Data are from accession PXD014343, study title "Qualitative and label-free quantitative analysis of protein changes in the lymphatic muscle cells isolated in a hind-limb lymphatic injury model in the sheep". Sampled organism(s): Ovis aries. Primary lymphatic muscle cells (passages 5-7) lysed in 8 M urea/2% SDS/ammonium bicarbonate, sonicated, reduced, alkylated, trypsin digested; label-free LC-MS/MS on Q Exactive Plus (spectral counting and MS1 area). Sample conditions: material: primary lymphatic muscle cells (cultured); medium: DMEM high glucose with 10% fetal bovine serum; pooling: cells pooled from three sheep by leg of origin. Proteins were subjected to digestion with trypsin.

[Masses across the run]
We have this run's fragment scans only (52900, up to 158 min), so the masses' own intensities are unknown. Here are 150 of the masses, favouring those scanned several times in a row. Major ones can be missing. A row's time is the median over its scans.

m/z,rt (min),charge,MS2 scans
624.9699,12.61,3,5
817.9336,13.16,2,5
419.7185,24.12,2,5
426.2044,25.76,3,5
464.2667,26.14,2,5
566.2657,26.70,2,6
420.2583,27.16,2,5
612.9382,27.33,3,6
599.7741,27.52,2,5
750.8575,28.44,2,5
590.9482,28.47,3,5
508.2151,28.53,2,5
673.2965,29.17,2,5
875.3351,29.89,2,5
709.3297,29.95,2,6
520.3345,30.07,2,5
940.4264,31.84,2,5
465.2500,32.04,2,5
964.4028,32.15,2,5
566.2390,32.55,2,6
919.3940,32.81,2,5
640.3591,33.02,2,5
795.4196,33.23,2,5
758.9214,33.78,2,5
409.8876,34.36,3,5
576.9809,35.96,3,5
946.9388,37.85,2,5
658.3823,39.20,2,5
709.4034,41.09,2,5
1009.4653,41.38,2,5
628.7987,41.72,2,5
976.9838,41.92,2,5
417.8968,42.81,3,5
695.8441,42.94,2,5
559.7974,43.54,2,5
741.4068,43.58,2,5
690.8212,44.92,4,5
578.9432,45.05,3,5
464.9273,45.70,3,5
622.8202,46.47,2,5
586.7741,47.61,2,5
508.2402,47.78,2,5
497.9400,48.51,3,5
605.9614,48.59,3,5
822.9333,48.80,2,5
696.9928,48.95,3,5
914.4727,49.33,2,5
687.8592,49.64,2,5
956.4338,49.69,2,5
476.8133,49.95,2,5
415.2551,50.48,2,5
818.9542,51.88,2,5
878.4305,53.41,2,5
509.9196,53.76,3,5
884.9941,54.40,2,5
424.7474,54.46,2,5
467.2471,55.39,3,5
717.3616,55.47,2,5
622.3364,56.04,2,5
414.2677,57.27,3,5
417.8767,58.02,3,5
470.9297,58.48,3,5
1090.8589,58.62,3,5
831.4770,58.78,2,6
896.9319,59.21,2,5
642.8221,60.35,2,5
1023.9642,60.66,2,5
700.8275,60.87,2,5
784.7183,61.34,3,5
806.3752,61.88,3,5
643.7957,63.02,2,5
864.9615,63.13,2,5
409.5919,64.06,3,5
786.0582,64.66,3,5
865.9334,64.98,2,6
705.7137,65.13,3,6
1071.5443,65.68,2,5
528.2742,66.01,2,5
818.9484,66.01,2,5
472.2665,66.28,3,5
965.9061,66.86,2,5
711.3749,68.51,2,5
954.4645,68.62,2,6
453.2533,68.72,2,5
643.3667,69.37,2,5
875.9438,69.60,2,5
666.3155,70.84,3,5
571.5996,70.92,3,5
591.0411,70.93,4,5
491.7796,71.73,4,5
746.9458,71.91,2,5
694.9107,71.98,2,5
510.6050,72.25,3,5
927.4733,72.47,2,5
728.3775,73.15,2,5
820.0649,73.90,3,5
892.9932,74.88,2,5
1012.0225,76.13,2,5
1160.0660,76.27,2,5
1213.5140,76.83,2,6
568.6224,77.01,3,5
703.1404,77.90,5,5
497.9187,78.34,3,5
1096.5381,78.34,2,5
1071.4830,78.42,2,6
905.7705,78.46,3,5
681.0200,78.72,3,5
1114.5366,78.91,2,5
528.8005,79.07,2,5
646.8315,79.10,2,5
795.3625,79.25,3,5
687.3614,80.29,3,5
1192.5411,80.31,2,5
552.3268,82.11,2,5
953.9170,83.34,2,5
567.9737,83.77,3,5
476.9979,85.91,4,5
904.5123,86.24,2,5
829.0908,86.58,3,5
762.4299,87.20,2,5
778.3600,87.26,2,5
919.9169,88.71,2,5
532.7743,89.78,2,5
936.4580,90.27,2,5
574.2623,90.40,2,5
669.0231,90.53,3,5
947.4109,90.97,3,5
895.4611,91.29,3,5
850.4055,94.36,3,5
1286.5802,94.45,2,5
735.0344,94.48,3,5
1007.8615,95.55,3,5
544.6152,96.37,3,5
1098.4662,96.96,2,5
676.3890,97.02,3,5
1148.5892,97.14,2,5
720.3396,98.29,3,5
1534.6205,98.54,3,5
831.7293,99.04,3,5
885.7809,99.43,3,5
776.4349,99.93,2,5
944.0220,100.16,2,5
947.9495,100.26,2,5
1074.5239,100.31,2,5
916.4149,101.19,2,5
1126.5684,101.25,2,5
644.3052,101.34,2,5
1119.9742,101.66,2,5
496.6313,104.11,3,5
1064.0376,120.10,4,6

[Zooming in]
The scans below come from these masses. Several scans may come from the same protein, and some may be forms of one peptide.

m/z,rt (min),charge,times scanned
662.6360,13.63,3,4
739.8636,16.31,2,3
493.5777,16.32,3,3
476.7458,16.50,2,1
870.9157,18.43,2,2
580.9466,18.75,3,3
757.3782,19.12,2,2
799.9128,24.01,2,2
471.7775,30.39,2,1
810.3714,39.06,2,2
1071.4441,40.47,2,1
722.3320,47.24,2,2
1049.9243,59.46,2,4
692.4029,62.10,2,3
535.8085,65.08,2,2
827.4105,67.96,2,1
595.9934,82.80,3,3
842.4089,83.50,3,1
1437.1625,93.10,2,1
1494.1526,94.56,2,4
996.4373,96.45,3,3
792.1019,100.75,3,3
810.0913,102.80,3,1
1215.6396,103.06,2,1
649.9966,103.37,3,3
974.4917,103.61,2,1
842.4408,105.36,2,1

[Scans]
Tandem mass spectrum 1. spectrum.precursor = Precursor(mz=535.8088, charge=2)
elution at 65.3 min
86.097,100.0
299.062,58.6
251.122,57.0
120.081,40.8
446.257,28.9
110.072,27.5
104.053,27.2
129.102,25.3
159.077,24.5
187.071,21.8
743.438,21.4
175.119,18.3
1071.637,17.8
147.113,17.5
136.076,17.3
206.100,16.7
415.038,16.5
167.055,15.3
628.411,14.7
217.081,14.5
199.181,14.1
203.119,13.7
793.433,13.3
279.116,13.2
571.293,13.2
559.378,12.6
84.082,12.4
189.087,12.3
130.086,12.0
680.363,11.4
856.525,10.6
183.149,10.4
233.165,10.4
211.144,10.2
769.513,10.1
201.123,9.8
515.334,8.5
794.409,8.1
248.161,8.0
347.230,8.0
Assigned peaks:
147.11 → y1 +K
347.23 → y3 +SL
559.38 → y5 +LV
769.51 → y7 +PL
187.07 → b2 +DA
129.10 → y1-H2O
130.09 → y1-NH3
159.08 → a2
84.08 → Imm-K-NH3
86.10 → Imm-L/I
Peptide candidates:
#1 DADPLLVSLK [almost certain, 99%]
From: Coronin 1C (CORO1C, A0AC11B4K7)

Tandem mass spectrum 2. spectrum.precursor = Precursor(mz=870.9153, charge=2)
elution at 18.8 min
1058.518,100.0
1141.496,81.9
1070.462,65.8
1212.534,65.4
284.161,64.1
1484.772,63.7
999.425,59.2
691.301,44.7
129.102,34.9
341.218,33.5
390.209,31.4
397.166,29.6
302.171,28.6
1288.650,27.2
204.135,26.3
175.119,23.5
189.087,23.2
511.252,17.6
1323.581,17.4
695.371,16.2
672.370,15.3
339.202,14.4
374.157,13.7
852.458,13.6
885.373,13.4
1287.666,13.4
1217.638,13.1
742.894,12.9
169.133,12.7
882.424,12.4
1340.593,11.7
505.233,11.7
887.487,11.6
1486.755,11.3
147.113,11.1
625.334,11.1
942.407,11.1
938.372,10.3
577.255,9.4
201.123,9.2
Assigned peaks:
147.11 → y1 +K
204.14 → y2 +G
577.26 → y7
691.30 → y9 +GG
885.37 → y11 +GH
942.41 → y12 +G
999.43 → y13 +G
1070.46 → y14 +A
1141.50 → y15 +A
1212.53 → y16 +A
1340.59 → y17 +Q
189.09 → b2 +TS
302.17 → b3 +I
129.10 → y1-H2O
284.16 → b3-H2O
201.12 → int SI
341.22 → int IVQ
Peptide candidates:
#1 TSIVQAAAGGGHGGGGGSN[Deamidated]GK [highly likely, 90%]
From: PDZ and LIM domain 7 (PDLIM7, A0AC11EH07)

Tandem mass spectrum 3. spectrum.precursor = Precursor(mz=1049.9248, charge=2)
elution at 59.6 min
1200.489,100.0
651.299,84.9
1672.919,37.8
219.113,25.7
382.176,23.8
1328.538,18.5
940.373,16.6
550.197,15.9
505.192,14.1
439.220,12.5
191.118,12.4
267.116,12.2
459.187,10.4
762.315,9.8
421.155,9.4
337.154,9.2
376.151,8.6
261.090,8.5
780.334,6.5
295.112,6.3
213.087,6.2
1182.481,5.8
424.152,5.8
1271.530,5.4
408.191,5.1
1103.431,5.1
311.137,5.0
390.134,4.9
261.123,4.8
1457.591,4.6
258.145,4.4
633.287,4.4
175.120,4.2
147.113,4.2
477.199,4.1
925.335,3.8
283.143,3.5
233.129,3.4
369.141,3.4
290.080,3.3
Assigned peaks:
147.11 → y1 +K
439.22 → y3 +YE
651.30 → y5 +PD
940.37 → y7 +C[Carbamidomethyl]E
1103.43 → y8 +Y
1200.49 → y9 +P
1271.53 → y10 +A
1328.54 → y11 +G
1457.59 → y12 +E
219.11 → b2 +AF
382.18 → b3 +Y
258.15 → y2-H2O
633.29 → y5-H2O
1182.48 → y9-H2O
191.12 → a2
213.09 → int PD
233.13 → int PY-CO
261.09 → int ME
261.12 → int PY
267.12 → int YM-CO
283.14 → int FY-CO
290.08 → int C[Carbamidomethyl]E
295.11 → int YM
311.14 → int FY
376.15 → int PDY
390.13 → int MEE
421.16 → int PYC[Carbamidomethyl]
424.15 → int YME
505.19 → int EPDY
550.20 → int PYC[Carbamidomethyl]E
Peptide candidates:
#1 AFYMEEGAPYC[Carbamidomethyl]EPDYEK [almost certain, 99%]
From: PDZ and LIM domain 7 (PDLIM7, A0AC11EH07)

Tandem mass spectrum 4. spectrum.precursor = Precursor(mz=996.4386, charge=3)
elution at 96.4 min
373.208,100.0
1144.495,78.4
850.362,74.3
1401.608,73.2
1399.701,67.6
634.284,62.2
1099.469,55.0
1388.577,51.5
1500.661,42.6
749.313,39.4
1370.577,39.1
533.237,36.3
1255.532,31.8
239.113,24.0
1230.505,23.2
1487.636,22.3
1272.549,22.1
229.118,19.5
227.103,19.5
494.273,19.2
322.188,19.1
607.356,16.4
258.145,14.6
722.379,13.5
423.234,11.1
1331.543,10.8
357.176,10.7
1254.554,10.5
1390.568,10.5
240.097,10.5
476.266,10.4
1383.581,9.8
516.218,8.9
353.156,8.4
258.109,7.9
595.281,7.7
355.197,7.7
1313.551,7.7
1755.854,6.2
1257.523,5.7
Assigned peaks:
373.21 → y3 +PEK
533.24 → y4 +C[Carbamidomethyl]
634.28 → y5 +T
749.31 → y6 +D
850.36 → y7 +T
1144.50 → y9 +FF
1272.55 → y10 +Q
1401.61 → y11 +E
1500.66 → y12 +V
322.19 → b3 +AIH
423.23 → b4 +T
494.27 → b5 +A
607.36 → b6 +L
722.38 → b7 +D
1099.47 → b10 +C[Carbamidomethyl]C[Carbamidomethyl]G
1230.51 → b11 +M
1331.54 → b12 +T
1388.58 → b13 +G
1487.64 → b14 +V
258.15 → y2-H2O
355.20 → y3-H2O
516.22 → y4-NH3
1254.55 → y10-H2O
1255.53 → y10-NH3
1383.58 → y11-H2O
476.27 → b5-H2O
1313.55 → b12-H2O
1370.58 → b13-H2O
227.10 → int PE
229.12 → int LD
239.11 → int HT
240.10 → int EQ-H2O
258.11 → int EQ
357.18 → int VEQ
Peptide candidates:
#1 AIHTALDC[Carbamidomethyl]C[Carbamidomethyl]GMTGVVEQFFTDTC[Carbamidomethyl]PEK [almost certain, 99%]
From: CD9 antigen (JEQ12_015043, A0A836D5M0)

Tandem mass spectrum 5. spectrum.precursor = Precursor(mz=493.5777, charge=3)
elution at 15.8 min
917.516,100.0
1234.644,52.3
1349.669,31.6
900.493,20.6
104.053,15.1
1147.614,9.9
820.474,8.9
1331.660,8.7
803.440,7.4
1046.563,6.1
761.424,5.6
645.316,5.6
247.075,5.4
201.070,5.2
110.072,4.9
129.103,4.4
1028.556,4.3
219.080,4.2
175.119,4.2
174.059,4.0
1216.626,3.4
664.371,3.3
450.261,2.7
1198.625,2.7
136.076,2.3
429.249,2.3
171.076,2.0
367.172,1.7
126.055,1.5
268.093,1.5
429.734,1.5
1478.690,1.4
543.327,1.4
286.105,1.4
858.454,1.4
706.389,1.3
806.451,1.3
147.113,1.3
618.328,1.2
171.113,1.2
Assigned peaks:
175.12 → y1 +R
645.32 → y5
367.17 → b3 +HTQ
104.05 → Imm-M
110.07 → Imm-H
Peptide candidates:
#1 HTQPATPTPMQNR [highly likely, 90%]
From: PDZ and LIM domain 7 (PDLIM7, A0AC11EH07)

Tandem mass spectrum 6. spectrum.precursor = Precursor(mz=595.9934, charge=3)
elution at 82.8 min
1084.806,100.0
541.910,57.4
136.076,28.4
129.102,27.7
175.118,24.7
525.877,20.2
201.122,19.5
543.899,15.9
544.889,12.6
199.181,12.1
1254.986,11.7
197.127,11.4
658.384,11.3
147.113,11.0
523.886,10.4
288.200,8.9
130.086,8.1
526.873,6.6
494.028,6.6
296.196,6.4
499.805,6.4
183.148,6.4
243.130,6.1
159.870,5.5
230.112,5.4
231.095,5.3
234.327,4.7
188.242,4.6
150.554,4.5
Assigned peaks: -
Peptide candidates: none found

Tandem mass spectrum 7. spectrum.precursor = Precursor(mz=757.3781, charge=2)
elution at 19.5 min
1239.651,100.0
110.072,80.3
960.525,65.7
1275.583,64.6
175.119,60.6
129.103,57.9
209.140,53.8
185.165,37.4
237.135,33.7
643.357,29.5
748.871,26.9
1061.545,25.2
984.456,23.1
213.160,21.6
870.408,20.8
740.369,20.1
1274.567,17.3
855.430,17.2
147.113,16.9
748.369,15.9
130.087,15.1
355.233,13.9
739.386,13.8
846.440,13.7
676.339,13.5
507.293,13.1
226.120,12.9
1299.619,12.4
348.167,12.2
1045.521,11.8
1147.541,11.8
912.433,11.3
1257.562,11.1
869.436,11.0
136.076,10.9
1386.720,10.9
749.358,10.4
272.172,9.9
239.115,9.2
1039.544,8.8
Assigned peaks:
175.12 → y1 +R
643.36 → y6
855.43 → y8 +PD
984.46 → y9 +E
1239.65 → y11 +VR
870.41 → b8
740.37 → y7-H2O
748.37 → precursor-NH3++
748.87 → precursor-NH3++ M+1
Peptide candidates:
#1 GTDVREPDVSPQGR at M+1 [about even, 45%]
#2 HTVDQTRPGAFER [less likely, 25%]
More than one sequence is compatible with the scan.
From: Mannose receptor C-type 2 (MRC2, A0AC11D8H2), if the peptide is right

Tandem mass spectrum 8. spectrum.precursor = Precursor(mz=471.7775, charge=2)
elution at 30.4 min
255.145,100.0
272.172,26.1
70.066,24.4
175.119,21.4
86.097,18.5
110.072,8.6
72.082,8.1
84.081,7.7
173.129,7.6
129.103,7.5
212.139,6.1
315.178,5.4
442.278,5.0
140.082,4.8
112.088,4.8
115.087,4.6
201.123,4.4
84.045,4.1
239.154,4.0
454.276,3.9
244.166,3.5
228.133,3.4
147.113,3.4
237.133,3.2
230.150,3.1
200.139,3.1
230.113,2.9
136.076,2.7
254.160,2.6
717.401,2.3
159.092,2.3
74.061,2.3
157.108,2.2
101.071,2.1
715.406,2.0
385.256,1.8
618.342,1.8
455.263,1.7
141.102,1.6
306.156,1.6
Assigned peaks: -
Peptide candidates: not identified

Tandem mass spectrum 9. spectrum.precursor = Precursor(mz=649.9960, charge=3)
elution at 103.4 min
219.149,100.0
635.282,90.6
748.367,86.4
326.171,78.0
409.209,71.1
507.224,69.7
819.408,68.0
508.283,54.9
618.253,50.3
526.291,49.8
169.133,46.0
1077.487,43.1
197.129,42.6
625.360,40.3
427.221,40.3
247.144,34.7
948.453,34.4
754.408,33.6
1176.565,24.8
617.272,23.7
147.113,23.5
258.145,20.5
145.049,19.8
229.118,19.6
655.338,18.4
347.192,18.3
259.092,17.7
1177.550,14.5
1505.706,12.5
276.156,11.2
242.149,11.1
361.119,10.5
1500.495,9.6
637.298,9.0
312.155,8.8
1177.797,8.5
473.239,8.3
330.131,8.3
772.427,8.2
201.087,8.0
Assigned peaks:
147.11 → y1 +K
276.16 → y2 +E
347.19 → y3 +A
507.22 → y4 +C[Carbamidomethyl]
635.28 → y5 +Q
748.37 → y6 +I
819.41 → y7 +A
948.45 → y8 +E
1077.49 → y9 +E
1176.57 → y10 +V
1505.71 → y13 +ETV
247.14 → b2 +VF
772.43 → b7
258.15 → y2-H2O
617.27 → y5-H2O
618.25 → y5-NH3
655.34 → b6-H2O
754.41 → b7-H2O
219.15 → a2
169.13 → int PV-CO
197.13 → int PV
201.09 → int EA
229.12 → int VE
242.15 → int IQ
259.09 → int EE
326.17 → int PVE
330.13 → int EEA
361.12 → int C[Carbamidomethyl]AE
427.22 → int PVET
473.24 → int FPVE
526.29 → int PVETV
625.36 → int PVETVV
Peptide candidates:
#1 VFPVETVVEEAIQC[Carbamidomethyl]AEK [almost certain, 99%]
From: Enoyl-CoA hydratase, mitochondrial (JEQ12_011796, A0A6P7DD85)

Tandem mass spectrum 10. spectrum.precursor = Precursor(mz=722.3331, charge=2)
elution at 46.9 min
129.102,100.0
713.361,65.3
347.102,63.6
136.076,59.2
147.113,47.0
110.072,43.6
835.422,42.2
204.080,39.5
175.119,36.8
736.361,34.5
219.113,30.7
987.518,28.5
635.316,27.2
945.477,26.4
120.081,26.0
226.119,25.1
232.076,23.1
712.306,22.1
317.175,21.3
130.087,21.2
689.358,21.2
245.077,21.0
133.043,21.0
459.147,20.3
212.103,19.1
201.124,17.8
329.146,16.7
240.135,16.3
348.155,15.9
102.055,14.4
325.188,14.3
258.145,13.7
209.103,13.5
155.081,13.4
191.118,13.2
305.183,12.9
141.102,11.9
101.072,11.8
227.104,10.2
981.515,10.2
Assigned peaks:
147.11 → y1 +K
305.18 → y3 +SA
635.32 → y6 +GSW
736.36 → y7 +T
232.08 → b2 +C[Carbamidomethyl]A
347.10 → b3 +D
129.10 → y1-H2O
130.09 → y1-NH3
201.12 → y2-NH3
133.04 → a1
204.08 → a2
240.14 → int VTG-H2O
258.15 → int VTG
136.08 → Imm-Y
Peptide candidates:
#1 C[Carbamidomethyl]ADYVVTGSWSAK [almost certain, 99%]
From: Phosphoserine aminotransferase (JEQ12_009084, A0A6P3E976)

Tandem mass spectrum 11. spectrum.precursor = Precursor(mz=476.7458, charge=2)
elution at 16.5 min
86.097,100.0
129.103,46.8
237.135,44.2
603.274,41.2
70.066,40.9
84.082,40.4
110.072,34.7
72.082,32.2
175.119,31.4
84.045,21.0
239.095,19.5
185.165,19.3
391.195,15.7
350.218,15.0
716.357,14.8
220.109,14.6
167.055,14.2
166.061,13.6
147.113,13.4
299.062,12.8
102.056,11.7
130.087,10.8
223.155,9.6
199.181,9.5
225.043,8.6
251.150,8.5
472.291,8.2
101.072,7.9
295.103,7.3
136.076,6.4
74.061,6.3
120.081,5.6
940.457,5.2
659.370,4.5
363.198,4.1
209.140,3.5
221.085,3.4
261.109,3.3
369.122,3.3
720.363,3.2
Assigned peaks:
175.12 → y1 +R
391.20 → y3 +SE
603.27 → y5 +PD
716.36 → y6 +L
237.14 → b2 +VH
350.22 → b3 +L
209.14 → a2
223.16 → int HL-CO
251.15 → int HL
70.07 → Imm-P
72.08 → Imm-V
84.05 → Imm-E-H2O
86.10 → Imm-L/I
102.06 → Imm-E
110.07 → Imm-H
Peptide candidates:
#1 VHLPDSER [almost certain, 98%]
From: Syndecan 2 (SDC2, A0AC11EB64)

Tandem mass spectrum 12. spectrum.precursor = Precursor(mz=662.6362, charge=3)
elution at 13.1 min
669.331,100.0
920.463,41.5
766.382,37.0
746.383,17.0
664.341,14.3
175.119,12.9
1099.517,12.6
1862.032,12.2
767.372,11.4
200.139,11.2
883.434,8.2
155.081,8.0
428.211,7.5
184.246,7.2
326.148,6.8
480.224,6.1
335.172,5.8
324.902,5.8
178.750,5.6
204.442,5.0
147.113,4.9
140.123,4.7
Assigned peaks: -
Peptide candidates: no confident match

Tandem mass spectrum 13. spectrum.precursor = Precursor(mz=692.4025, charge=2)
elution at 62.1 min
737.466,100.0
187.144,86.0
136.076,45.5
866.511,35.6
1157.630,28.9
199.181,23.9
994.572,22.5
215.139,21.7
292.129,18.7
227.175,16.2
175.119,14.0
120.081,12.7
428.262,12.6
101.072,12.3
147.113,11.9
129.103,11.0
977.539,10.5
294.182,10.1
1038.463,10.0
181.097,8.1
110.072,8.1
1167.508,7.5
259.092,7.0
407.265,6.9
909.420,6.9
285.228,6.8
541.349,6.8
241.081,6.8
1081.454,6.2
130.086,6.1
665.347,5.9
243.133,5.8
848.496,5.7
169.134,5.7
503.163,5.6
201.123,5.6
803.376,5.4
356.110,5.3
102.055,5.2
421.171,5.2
Assigned peaks:
147.11 → y1 +K
294.18 → y2 +F
407.27 → y3 +L
977.54 → b8
129.10 → y1-H2O
130.09 → y1-NH3
120.08 → Imm-F
Peptide candidates:
#1 MPGFLFRKLFK [less likely, 30%]

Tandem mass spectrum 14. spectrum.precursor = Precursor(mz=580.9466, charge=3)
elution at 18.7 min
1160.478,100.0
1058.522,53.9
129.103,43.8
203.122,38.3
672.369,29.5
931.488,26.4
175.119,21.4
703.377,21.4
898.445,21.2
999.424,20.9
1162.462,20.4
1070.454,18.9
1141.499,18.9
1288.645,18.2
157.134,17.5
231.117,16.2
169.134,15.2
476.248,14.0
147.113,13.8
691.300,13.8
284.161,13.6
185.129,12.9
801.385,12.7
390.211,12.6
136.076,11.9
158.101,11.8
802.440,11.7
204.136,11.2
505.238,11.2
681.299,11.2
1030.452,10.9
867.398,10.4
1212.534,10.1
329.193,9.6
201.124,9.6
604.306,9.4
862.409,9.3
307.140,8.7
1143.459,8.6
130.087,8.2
The same neutral mass as scan 2, at another charge and at about the same time. The peaks in common include scan 2's y1, y2, y9, y13, y14, y15 and y16.
Assigned peaks:
147.11 → y1 +K
204.14 → y2 +G
691.30 → y9
999.42 → y13
1070.45 → y14 +A
1141.50 → y15 +A
1212.53 → y16 +A
129.10 → y1-H2O
130.09 → y1-NH3
284.16 → b3-H2O
Peptide candidates:
#1 TSIVQAAAGGGHGGGGGSN[Deamidated]GK [more likely than not, 80%]
From: PDZ and LIM domain 7 (PDLIM7, A0AC11EH07), if the peptide is right

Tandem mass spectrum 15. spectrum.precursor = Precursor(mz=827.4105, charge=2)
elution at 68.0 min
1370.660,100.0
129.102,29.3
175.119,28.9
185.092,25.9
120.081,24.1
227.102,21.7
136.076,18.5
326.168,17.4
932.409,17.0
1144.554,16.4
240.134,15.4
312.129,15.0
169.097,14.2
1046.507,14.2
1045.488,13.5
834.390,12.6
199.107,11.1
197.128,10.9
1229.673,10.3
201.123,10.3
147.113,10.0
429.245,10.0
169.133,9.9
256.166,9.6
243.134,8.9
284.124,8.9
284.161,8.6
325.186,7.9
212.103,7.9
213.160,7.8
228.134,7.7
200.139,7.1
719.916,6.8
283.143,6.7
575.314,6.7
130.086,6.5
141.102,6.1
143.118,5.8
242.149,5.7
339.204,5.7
Assigned peaks:
175.12 → y1 +R
932.41 → y7
1045.49 → y8 +L
1144.55 → y9 +V
1370.66 → y11 +PE
185.09 → b2 +[Acetyl]-AA
284.16 → b3 +V
256.17 → a3
326.17 → int VPE
Peptide candidates:
#1 [Acetyl]-AAVPEVLQQQEEDR [highly likely, 90%]
From: Sorting nexin (JEQ12_004242, A0A6P3TJB7)

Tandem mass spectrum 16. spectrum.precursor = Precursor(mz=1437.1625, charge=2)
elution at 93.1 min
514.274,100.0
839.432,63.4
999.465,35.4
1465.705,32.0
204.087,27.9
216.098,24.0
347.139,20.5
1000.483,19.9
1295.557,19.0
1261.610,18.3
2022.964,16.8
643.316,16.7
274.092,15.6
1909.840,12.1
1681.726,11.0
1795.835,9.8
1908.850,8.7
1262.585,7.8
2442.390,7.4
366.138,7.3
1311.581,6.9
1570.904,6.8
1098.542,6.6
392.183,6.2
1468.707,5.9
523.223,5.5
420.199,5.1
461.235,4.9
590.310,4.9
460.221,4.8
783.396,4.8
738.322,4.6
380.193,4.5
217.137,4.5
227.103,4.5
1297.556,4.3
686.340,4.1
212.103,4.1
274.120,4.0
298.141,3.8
Assigned peaks:
514.27 → y4
643.32 → y5 +E
839.43 → y7 +PV
999.47 → y8 +C[Carbamidomethyl]
1098.54 → y9 +V
1261.61 → y10 +Y
1465.71 → y12 +GF
1909.84 → y16
2022.96 → y17 +I
216.10 → b2 +SQ
347.14 → b3 +M
460.22 → b4 +I
738.32 → b6 +YD
1262.59 → b11-H2O
227.10 → int EP
392.18 → int IYD
523.22 → int MIYD
Peptide candidates:
#1 SQMIYDIIDNSQGFYVC[Carbamidomethyl]PVEPQNR [almost certain, 99%]
From: Phosphoserine aminotransferase (JEQ12_009084, A0A6P3E976)

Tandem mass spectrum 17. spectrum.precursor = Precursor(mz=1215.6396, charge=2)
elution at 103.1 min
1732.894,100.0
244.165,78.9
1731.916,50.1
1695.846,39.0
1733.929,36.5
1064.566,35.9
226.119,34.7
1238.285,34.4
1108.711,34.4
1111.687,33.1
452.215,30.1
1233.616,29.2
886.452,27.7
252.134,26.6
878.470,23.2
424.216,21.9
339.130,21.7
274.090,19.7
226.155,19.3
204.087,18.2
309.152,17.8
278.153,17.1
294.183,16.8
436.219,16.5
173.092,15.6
Assigned peaks:
278.15 → y2 +MK
436.22 → y4 +SA
878.47 → y8
1064.57 → y10 +SV
1731.92 → y17
1233.62 → b14-H2O
226.12 → int GPA
Peptide candidates:
#1 LGPATEGAPAGETVISVSELISAMK at M+2 [about even, 60%]
From: Mitochondrial proton/calcium exchanger protein (JEQ12_017686, A0A6P7E7P1), if the peptide is right

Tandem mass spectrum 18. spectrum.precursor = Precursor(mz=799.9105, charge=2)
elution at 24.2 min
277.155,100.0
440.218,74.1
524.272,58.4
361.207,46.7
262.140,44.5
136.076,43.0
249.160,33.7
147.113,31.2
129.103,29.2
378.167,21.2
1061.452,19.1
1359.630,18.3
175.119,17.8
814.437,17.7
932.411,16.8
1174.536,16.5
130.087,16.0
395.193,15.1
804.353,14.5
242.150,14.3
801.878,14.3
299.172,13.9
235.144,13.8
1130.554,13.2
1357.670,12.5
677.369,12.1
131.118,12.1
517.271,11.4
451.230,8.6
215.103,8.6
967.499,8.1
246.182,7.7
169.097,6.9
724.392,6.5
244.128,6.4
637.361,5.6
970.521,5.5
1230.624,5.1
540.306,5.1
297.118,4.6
Assigned peaks:
175.12 → y1 +R
677.37 → y7
814.44 → y8 +H
970.52 → y10 +GV
1130.55 → y11 +C[Carbamidomethyl]
1357.67 → y14 +GAV
242.15 → b2 +LQ
299.17 → b3 +G
Peptide candidates:
#1 LQGAVC[Carbamidomethyl]GVHGGPPPPR [highly likely, 90%]
From: Mannose receptor C-type 2 (MRC2, A0AC11D8H2)
Apparently also in the isolation window: LQGQLEQGDDAAAER, 2+, precursor 800.88. Ions: y5 517.27, y8 804.35, y9 932.41, y10 1061.45, y11 1174.54

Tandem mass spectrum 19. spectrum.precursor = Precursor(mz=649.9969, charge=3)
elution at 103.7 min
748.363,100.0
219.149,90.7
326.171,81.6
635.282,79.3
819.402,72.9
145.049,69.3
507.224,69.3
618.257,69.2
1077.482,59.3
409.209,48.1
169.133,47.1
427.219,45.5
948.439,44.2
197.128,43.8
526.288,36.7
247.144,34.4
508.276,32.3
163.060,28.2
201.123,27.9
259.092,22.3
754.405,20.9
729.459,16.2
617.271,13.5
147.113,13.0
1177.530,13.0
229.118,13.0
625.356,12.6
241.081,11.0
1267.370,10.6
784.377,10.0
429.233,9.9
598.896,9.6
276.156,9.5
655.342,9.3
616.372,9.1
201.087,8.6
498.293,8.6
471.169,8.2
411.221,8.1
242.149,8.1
The same precursor as scan 9 and at about the same time. The peaks in common include that scan's y1, y2, y4, y5, y6, y7, y8 and y9.
Assigned peaks:
147.11 → y1 +K
276.16 → y2 +E
507.22 → y4 +C[Carbamidomethyl]A
635.28 → y5 +Q
748.36 → y6 +I
819.40 → y7 +A
948.44 → y8 +E
1077.48 → y9 +E
247.14 → b2 +VF
617.27 → y5-H2O
618.26 → y5-NH3
655.34 → b6-H2O
754.41 → b7-H2O
219.15 → a2
169.13 → int PV-CO
197.13 → int PV
201.09 → int EA
201.12 → int TV
229.12 → int VE
241.08 → int EE-H2O
242.15 → int IQ
259.09 → int EE
326.17 → int PVE
427.22 → int PVET
429.23 → int VETV
526.29 → int PVETV
625.36 → int PVETVV
Peptide candidates:
#1 VFPVETVVEEAIQC[Carbamidomethyl]AEK [almost certain, 99%]
From: Enoyl-CoA hydratase, mitochondrial (JEQ12_011796, A0A6P7DD85)

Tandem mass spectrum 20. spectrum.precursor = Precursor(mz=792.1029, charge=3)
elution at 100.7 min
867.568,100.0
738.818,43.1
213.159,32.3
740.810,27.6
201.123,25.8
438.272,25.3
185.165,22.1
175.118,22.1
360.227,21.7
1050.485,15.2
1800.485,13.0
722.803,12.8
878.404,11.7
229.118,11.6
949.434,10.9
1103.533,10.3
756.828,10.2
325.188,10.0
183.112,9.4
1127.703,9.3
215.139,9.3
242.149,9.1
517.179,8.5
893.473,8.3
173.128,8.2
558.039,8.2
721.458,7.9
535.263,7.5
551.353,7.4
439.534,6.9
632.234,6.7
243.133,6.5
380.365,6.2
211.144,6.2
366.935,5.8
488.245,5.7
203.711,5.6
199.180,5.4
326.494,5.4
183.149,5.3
Assigned peaks:
867.57 → y8
213.16 → b2 +VI
360.23 → b3 +F
1103.53 → b11
185.17 → a2
325.19 → int PLN
438.27 → int PLNL
551.35 → int PLNLI
Peptide candidates:
#1 VIFVQGGGC[Carbamidomethyl]GQFSAVPLNLIGLK [about even, 60%]
From: Phosphoserine aminotransferase (JEQ12_009084, A0A6P3E976), if the peptide is right

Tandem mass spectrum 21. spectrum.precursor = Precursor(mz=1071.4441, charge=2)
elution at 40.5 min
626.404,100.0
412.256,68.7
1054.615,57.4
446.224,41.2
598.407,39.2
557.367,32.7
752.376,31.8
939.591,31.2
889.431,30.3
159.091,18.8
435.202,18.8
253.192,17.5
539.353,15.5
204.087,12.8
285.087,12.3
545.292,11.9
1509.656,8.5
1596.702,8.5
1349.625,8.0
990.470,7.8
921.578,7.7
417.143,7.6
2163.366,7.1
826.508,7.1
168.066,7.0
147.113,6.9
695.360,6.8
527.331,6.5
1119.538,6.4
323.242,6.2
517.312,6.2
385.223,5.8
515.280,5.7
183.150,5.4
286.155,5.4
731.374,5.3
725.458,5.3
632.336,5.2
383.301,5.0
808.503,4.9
Assigned peaks:
147.11 → y1 +K
435.20 → y3 +C[Carbamidomethyl]Q
695.36 → y5 +FI
752.38 → y6 +G
889.43 → y7 +H
990.47 → y8 +T
1119.54 → y9 +E
1349.63 → y11 +TE
1509.66 → y12 +C[Carbamidomethyl]
1596.70 → y13 +S
417.14 → b3 +WDD
159.09 → Imm-W
Peptide candidates:
#1 WDDQSC[Carbamidomethyl]TEETHGFIC[Carbamidomethyl]QK at M+1 [almost certain, 99%]
From: Mannose receptor C-type 2 (MRC2, A0AC11D8H2)

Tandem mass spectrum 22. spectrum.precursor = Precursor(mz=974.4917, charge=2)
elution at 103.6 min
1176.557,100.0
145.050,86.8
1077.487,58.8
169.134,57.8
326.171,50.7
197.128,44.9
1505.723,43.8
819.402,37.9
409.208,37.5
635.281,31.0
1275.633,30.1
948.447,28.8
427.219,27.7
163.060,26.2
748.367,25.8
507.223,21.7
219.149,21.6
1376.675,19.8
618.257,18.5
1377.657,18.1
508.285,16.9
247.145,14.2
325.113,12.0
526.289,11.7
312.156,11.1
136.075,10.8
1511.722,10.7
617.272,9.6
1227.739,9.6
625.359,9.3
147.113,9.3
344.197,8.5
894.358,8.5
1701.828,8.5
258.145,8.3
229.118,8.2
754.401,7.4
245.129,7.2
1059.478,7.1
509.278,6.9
The same neutral mass as scan 19, in a different charge state and at about the same time. Shared peaks include that scan's b2, y1, y4, y5, y6, y7, y8 and y9.
Assigned peaks:
147.11 → y1 +K
507.22 → y4 +C[Carbamidomethyl]AE
635.28 → y5 +Q
748.37 → y6 +I
819.40 → y7 +A
948.45 → y8 +E
1077.49 → y9 +E
1176.56 → y10 +V
1275.63 → y11 +V
1376.68 → y12 +T
1505.72 → y13 +E
1701.83 → y15 +PV
247.15 → b2 +VF
344.20 → b3 +P
258.15 → y2-H2O
617.27 → y5-H2O
618.26 → y5-NH3
1059.48 → y9-H2O
219.15 → a2
169.13 → int PV-CO
197.13 → int PV
229.12 → int VE
245.13 → int FP
326.17 → int PVE
427.22 → int PVET
526.29 → int PVETV
625.36 → int PVETVV
Peptide candidates:
#1 VFPVETVVEEAIQC[Carbamidomethyl]AEK [almost certain, 99%]
From: Enoyl-CoA hydratase, mitochondrial (JEQ12_011796, A0A6P7DD85)

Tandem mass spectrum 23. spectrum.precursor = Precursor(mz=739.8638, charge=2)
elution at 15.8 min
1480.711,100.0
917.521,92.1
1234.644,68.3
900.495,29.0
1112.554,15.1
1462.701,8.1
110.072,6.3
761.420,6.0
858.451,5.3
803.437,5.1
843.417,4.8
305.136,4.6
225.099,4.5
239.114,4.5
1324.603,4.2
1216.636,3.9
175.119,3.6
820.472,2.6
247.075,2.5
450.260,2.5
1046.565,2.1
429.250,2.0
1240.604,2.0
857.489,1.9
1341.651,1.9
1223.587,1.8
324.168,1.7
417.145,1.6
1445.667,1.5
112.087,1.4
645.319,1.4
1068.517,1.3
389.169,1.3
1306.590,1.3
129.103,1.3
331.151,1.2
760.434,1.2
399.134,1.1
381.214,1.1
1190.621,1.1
Assigned peaks:
175.12 → y1 +R
645.32 → y5
843.42 → y7 +PT
1112.55 → y10 +PAT
1240.60 → y11 +Q
1341.65 → y12 +T
239.11 → b2 +HT
1223.59 → y11-NH3
110.07 → Imm-H
112.09 → Imm-R-NH3
Peptide candidates:
#1 HTQPATPTPMQNR [highly likely, 90%]
From: PDZ and LIM domain 7 (PDLIM7, A0AC11EH07)

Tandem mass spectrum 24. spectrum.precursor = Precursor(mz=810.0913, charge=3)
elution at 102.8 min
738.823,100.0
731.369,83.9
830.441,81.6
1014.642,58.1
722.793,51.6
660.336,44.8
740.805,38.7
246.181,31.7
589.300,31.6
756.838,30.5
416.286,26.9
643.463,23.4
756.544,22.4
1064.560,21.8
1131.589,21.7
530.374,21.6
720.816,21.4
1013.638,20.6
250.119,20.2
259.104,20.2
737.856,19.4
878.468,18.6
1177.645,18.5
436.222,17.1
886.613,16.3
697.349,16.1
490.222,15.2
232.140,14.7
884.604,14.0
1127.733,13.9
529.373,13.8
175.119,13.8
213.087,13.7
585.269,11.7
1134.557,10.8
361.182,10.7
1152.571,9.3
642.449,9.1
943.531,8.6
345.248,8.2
Assigned peaks:
436.22 → y4
878.47 → y8
1064.56 → y10 +SV
1177.65 → y11 +I
697.35 → b8
1134.56 → b13-H2O
Peptide candidates:
#1 LGPATEGAPAGETVISVSELISAMK [highly likely, 90%]
From: Mitochondrial proton/calcium exchanger protein (JEQ12_017686, A0A6P7E7P1)

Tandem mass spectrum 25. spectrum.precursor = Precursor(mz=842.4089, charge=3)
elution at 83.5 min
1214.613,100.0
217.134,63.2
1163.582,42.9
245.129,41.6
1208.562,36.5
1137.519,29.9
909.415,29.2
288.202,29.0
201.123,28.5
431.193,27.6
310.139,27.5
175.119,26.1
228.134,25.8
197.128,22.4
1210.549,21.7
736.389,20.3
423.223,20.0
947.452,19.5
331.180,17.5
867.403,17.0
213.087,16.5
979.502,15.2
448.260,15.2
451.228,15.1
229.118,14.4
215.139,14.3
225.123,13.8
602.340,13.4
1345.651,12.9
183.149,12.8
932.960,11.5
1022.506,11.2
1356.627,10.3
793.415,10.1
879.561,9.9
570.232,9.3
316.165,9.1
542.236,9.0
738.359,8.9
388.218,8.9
Assigned peaks:
736.39 → y6
979.50 → y8 +GW
1163.58 → y10 +PS
793.42 → b7
225.12 → b2-H2O
215.14 → a2
Peptide candidates:
#1 ELQPPDLPPTGGC[Carbamidomethyl]PSGWSQFLNK [about even, 60%]
From: Mannose receptor C-type 2 (MRC2, A0AC11D8H2), if the peptide is right

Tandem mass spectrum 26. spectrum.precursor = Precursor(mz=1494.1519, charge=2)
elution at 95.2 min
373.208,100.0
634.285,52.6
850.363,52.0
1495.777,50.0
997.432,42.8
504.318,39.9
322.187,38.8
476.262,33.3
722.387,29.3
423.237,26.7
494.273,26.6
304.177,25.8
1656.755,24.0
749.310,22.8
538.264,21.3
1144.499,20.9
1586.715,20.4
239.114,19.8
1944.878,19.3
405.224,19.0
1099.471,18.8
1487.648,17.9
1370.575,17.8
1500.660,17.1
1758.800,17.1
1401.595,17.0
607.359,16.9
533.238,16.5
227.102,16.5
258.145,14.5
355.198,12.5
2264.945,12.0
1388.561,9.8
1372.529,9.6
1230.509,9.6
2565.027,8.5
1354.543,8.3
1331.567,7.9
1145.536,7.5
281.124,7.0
Same neutral mass as scan 4, at another charge. Recurring here: scan 4's y3, y4, y5, y6, y7, y9, y11 and y12.
Assigned peaks:
373.21 → y3 +PEK
533.24 → y4 +C[Carbamidomethyl]
634.29 → y5 +T
749.31 → y6 +D
850.36 → y7 +T
997.43 → y8 +F
1144.50 → y9 +F
1401.60 → y11 +EQ
1500.66 → y12 +V
1656.76 → y14 +GV
322.19 → b3 +AIH
423.24 → b4 +T
494.27 → b5 +A
607.36 → b6 +L
722.39 → b7 +D
1099.47 → b10 +C[Carbamidomethyl]C[Carbamidomethyl]G
1230.51 → b11 +M
1331.57 → b12 +T
1388.56 → b13 +G
1487.65 → b14 +V
1586.72 → b15 +V
258.15 → y2-H2O
355.20 → y3-H2O
304.18 → b3-H2O
405.22 → b4-H2O
476.26 → b5-H2O
1370.58 → b13-H2O
227.10 → int PE
239.11 → int HT
Peptide candidates:
#1 AIHTALDC[Carbamidomethyl]C[Carbamidomethyl]GMTGVVEQFFTDTC[Carbamidomethyl]PEK [almost certain, 99%]
From: CD9 antigen (JEQ12_015043, A0A836D5M0)

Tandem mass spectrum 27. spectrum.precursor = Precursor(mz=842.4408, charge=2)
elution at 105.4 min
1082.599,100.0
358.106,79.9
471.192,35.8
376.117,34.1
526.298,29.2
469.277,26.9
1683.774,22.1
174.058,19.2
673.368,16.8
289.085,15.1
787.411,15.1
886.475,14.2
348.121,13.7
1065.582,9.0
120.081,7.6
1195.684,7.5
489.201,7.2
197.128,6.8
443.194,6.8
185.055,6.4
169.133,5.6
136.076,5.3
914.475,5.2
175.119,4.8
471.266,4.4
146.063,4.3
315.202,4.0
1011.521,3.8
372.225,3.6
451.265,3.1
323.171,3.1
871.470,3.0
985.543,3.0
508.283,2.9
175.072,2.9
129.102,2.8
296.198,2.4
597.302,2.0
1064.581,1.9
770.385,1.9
Assigned peaks:
315.20 → y3 +PAK
372.23 → y4 +G
469.28 → y5 +P
526.30 → y6 +G
673.37 → y7 +F
787.41 → y8 +N
886.48 → y9 +V
985.54 → y10 +V
1082.60 → y11 +P
1195.68 → y12 +I
174.06 → b1 +[Acetyl]-M
289.09 → b2 +D
376.12 → b3 +S
489.20 → b4 +L
1011.52 → b9
129.10 → y1-H2O
770.39 → y8-NH3
1065.58 → y11-NH3
358.11 → b3-H2O
471.19 → b4-H2O
146.06 → a1
348.12 → a3
169.13 → int PV-CO
197.13 → int PV
296.20 → int PVV
323.17 → int PGPA
120.08 → Imm-F
Peptide candidates:
#1 [Acetyl]-MDSLIPVVNFGPGPAK [almost certain, 99%]
From: Phosphoserine aminotransferase (JEQ12_009084, A0A6P3E976)

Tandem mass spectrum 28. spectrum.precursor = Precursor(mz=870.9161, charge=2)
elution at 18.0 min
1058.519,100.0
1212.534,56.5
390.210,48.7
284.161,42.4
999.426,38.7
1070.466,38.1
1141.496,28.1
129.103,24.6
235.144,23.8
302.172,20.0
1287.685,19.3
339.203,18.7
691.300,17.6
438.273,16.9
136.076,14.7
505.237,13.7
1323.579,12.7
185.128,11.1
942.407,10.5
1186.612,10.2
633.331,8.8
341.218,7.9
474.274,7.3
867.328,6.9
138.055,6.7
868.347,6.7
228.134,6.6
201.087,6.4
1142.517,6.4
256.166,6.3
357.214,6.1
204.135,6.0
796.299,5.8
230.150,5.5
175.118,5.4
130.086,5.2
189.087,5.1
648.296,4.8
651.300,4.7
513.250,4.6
Same precursor as scan 2. Recurring here: that scan's b3, y2, y9, y12, y13, y14, y15 and y16.
Assigned peaks:
204.14 → y2 +GK
691.30 → y9
942.41 → y12 +GGH
999.43 → y13 +G
1070.47 → y14 +A
1141.50 → y15 +A
1212.53 → y16 +A
189.09 → b2 +TS
302.17 → b3 +I
129.10 → y1-H2O
130.09 → y1-NH3
868.35 → y11-NH3
1323.58 → y17-NH3
284.16 → b3-H2O
228.13 → int VQ
341.22 → int IVQ
Peptide candidates:
#1 TSIVQAAAGGGHGGGGGSN[Deamidated]GK [more likely than not, 70%]
From: PDZ and LIM domain 7 (PDLIM7, A0AC11EH07), if the peptide is right

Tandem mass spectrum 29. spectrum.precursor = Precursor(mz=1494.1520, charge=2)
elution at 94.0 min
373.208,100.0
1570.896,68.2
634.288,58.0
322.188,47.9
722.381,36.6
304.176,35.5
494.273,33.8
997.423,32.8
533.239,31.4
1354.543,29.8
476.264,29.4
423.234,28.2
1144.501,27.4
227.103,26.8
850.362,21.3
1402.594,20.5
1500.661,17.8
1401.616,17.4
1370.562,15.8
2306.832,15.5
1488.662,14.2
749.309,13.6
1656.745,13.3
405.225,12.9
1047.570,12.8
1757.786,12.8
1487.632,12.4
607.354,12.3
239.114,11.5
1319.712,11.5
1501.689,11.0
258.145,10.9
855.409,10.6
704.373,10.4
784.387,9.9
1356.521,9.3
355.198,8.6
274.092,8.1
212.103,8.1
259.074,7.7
The same precursor as scan 26. Shared peaks include that scan's y5, y6, y7, y8, y9, y11, y12 and y14.
Assigned peaks:
373.21 → y3 +PEK
533.24 → y4 +C[Carbamidomethyl]
634.29 → y5 +T
749.31 → y6 +D
850.36 → y7 +T
997.42 → y8 +F
1144.50 → y9 +F
1401.62 → y11 +EQ
1500.66 → y12 +V
1656.75 → y14 +GV
1757.79 → y15 +T
322.19 → b3 +AIH
423.23 → b4 +T
494.27 → b5 +A
607.35 → b6 +L
722.38 → b7 +D
1487.63 → b14
258.15 → y2-H2O
355.20 → y3-H2O
304.18 → b3-H2O
405.23 → b4-H2O
476.26 → b5-H2O
704.37 → b7-H2O
1370.56 → b13-H2O
227.10 → int PE
239.11 → int HT
Peptide candidates:
#1 AIHTALDC[Carbamidomethyl]C[Carbamidomethyl]GMTGVVEQFFTDTC[Carbamidomethyl]PEK [almost certain, 99%]
From: CD9 antigen (JEQ12_015043, A0A836D5M0)

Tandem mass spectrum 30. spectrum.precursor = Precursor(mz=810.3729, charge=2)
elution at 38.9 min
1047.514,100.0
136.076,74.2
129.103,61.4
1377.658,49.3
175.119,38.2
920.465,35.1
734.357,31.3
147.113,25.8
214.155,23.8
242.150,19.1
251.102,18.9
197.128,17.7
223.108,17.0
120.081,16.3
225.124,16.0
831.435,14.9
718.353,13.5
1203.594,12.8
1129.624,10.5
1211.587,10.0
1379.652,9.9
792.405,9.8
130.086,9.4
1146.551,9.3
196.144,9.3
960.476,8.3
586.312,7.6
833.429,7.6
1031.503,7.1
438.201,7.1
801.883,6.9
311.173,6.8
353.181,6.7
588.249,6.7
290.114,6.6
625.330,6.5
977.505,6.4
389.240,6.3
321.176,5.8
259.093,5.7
Assigned peaks:
147.11 → y1 +K
389.24 → y3 +EL
734.36 → y6 +SEE
833.43 → y7 +V
920.47 → y8 +S
1211.59 → y11 +YGA
251.10 → b2 +YS
129.10 → y1-H2O
130.09 → y1-NH3
1031.50 → y10-NH3
290.11 → b3-H2O
223.11 → a2
136.08 → Imm-Y
Peptide candidates:
#1 YSGTYGASVSEEELK [almost certain, 99%]
From: Coiled-coil-helix-coiled-coil-helix domain containing 3 (CHCHD3, A0AC11ALU9)
Apparently also in the isolation window: QLSSGVSEIQQTADR, 2+, precursor 809.90. Ions: y1 175.12, b2 242.15, y6 718.35, y7 831.44, y8 960.48, y9 1047.51, y11 1203.59, y13 1377.66

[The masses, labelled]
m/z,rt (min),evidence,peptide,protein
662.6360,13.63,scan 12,unknown,-
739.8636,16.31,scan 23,HTQPATPTPMQNR,PDLIM7
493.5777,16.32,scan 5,HTQPATPTPMQNR,PDLIM7
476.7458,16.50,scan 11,VHLPDSER,SDC2
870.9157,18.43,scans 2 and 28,TSIVQAAAGGGHGGGGGSN[Deamidated]GK,PDLIM7
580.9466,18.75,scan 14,TSIVQAAAGGGHGGGGGSN[Deamidated]GK (uncertain),"PDLIM7, if the peptide is right"
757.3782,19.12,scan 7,GTDVREPDVSPQGR at M+1 (only a guess),"MRC2, if the peptide is right"
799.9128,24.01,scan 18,LQGAVC[Carbamidomethyl]GVHGGPPPPR,MRC2
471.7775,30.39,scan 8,unknown,-
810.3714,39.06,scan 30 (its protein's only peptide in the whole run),YSGTYGASVSEEELK,CHCHD3 (rests on one peptide)
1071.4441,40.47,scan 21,WDDQSC[Carbamidomethyl]TEETHGFIC[Carbamidomethyl]QK at M+1,MRC2
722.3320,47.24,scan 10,C[Carbamidomethyl]ADYVVTGSWSAK,Phosphoserine aminotransferase (A0A6P3E976)
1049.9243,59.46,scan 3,AFYMEEGAPYC[Carbamidomethyl]EPDYEK,PDLIM7
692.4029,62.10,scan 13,MPGFLFRKLFK (only a guess),-
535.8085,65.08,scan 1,DADPLLVSLK,CORO1C
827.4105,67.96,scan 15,[Acetyl]-AAVPEVLQQQEEDR,Sorting nexin (A0A6P3TJB7)
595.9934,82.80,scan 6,unknown,-
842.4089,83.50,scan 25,ELQPPDLPPTGGC[Carbamidomethyl]PSGWSQFLNK (uncertain),"MRC2, if the peptide is right"
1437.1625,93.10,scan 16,SQMIYDIIDNSQGFYVC[Carbamidomethyl]PVEPQNR,Phosphoserine aminotransferase (A0A6P3E976)
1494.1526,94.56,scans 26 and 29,AIHTALDC[Carbamidomethyl]C[Carbamidomethyl]GMTGVVEQFFTDTC[Carbamidomethyl]PEK,CD9 antigen (A0A836D5M0)
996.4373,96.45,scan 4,AIHTALDC[Carbamidomethyl]C[Carbamidomethyl]GMTGVVEQFFTDTC[Carbamidomethyl]PEK,CD9 antigen (A0A836D5M0)
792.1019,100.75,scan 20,VIFVQGGGC[Carbamidomethyl]GQFSAVPLNLIGLK (uncertain),"Phosphoserine aminotransferase (A0A6P3E976), if the peptide is right"
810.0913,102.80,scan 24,LGPATEGAPAGETVISVSELISAMK,Mitochondrial proton/calcium exchanger protein (A0A6P7E7P1)
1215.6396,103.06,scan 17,LGPATEGAPAGETVISVSELISAMK at M+2 (uncertain),"Mitochondrial proton/calcium exchanger protein (A0A6P7E7P1), if the peptide is right"
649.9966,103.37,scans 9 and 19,VFPVETVVEEAIQC[Carbamidomethyl]AEK,"Enoyl-CoA hydratase, mitochondrial (A0A6P7DD85)"
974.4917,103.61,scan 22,VFPVETVVEEAIQC[Carbamidomethyl]AEK,"Enoyl-CoA hydratase, mitochondrial (A0A6P7DD85)"
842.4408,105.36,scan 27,[Acetyl]-MDSLIPVVNFGPGPAK,Phosphoserine aminotransferase (A0A6P3E976)

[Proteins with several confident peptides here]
- Scans 2, 3, 5 and 23: 3 peptides of PDZ and LIM domain 7 (PDLIM7, A0AC11EH07). These scans cover residues 253-286 and 386-402 of its 465 residues. Scans 14 and 28 may belong here too.
- Scans 10, 16 and 27: 3 peptides of Phosphoserine aminotransferase (JEQ12_009084, A0A6P3E976). These scans cover residues 1-16, 98-110 and 275-298 of its 370 residues. Scan 20 may belong here too.
- Scans 18 and 21: 2 peptides of Mannose receptor C-type 2 (MRC2, A0AC11D8H2). These scans cover residues 1096-1112 and 1241-1256 of its 1483 residues. Scans 7 and 25 may belong here too.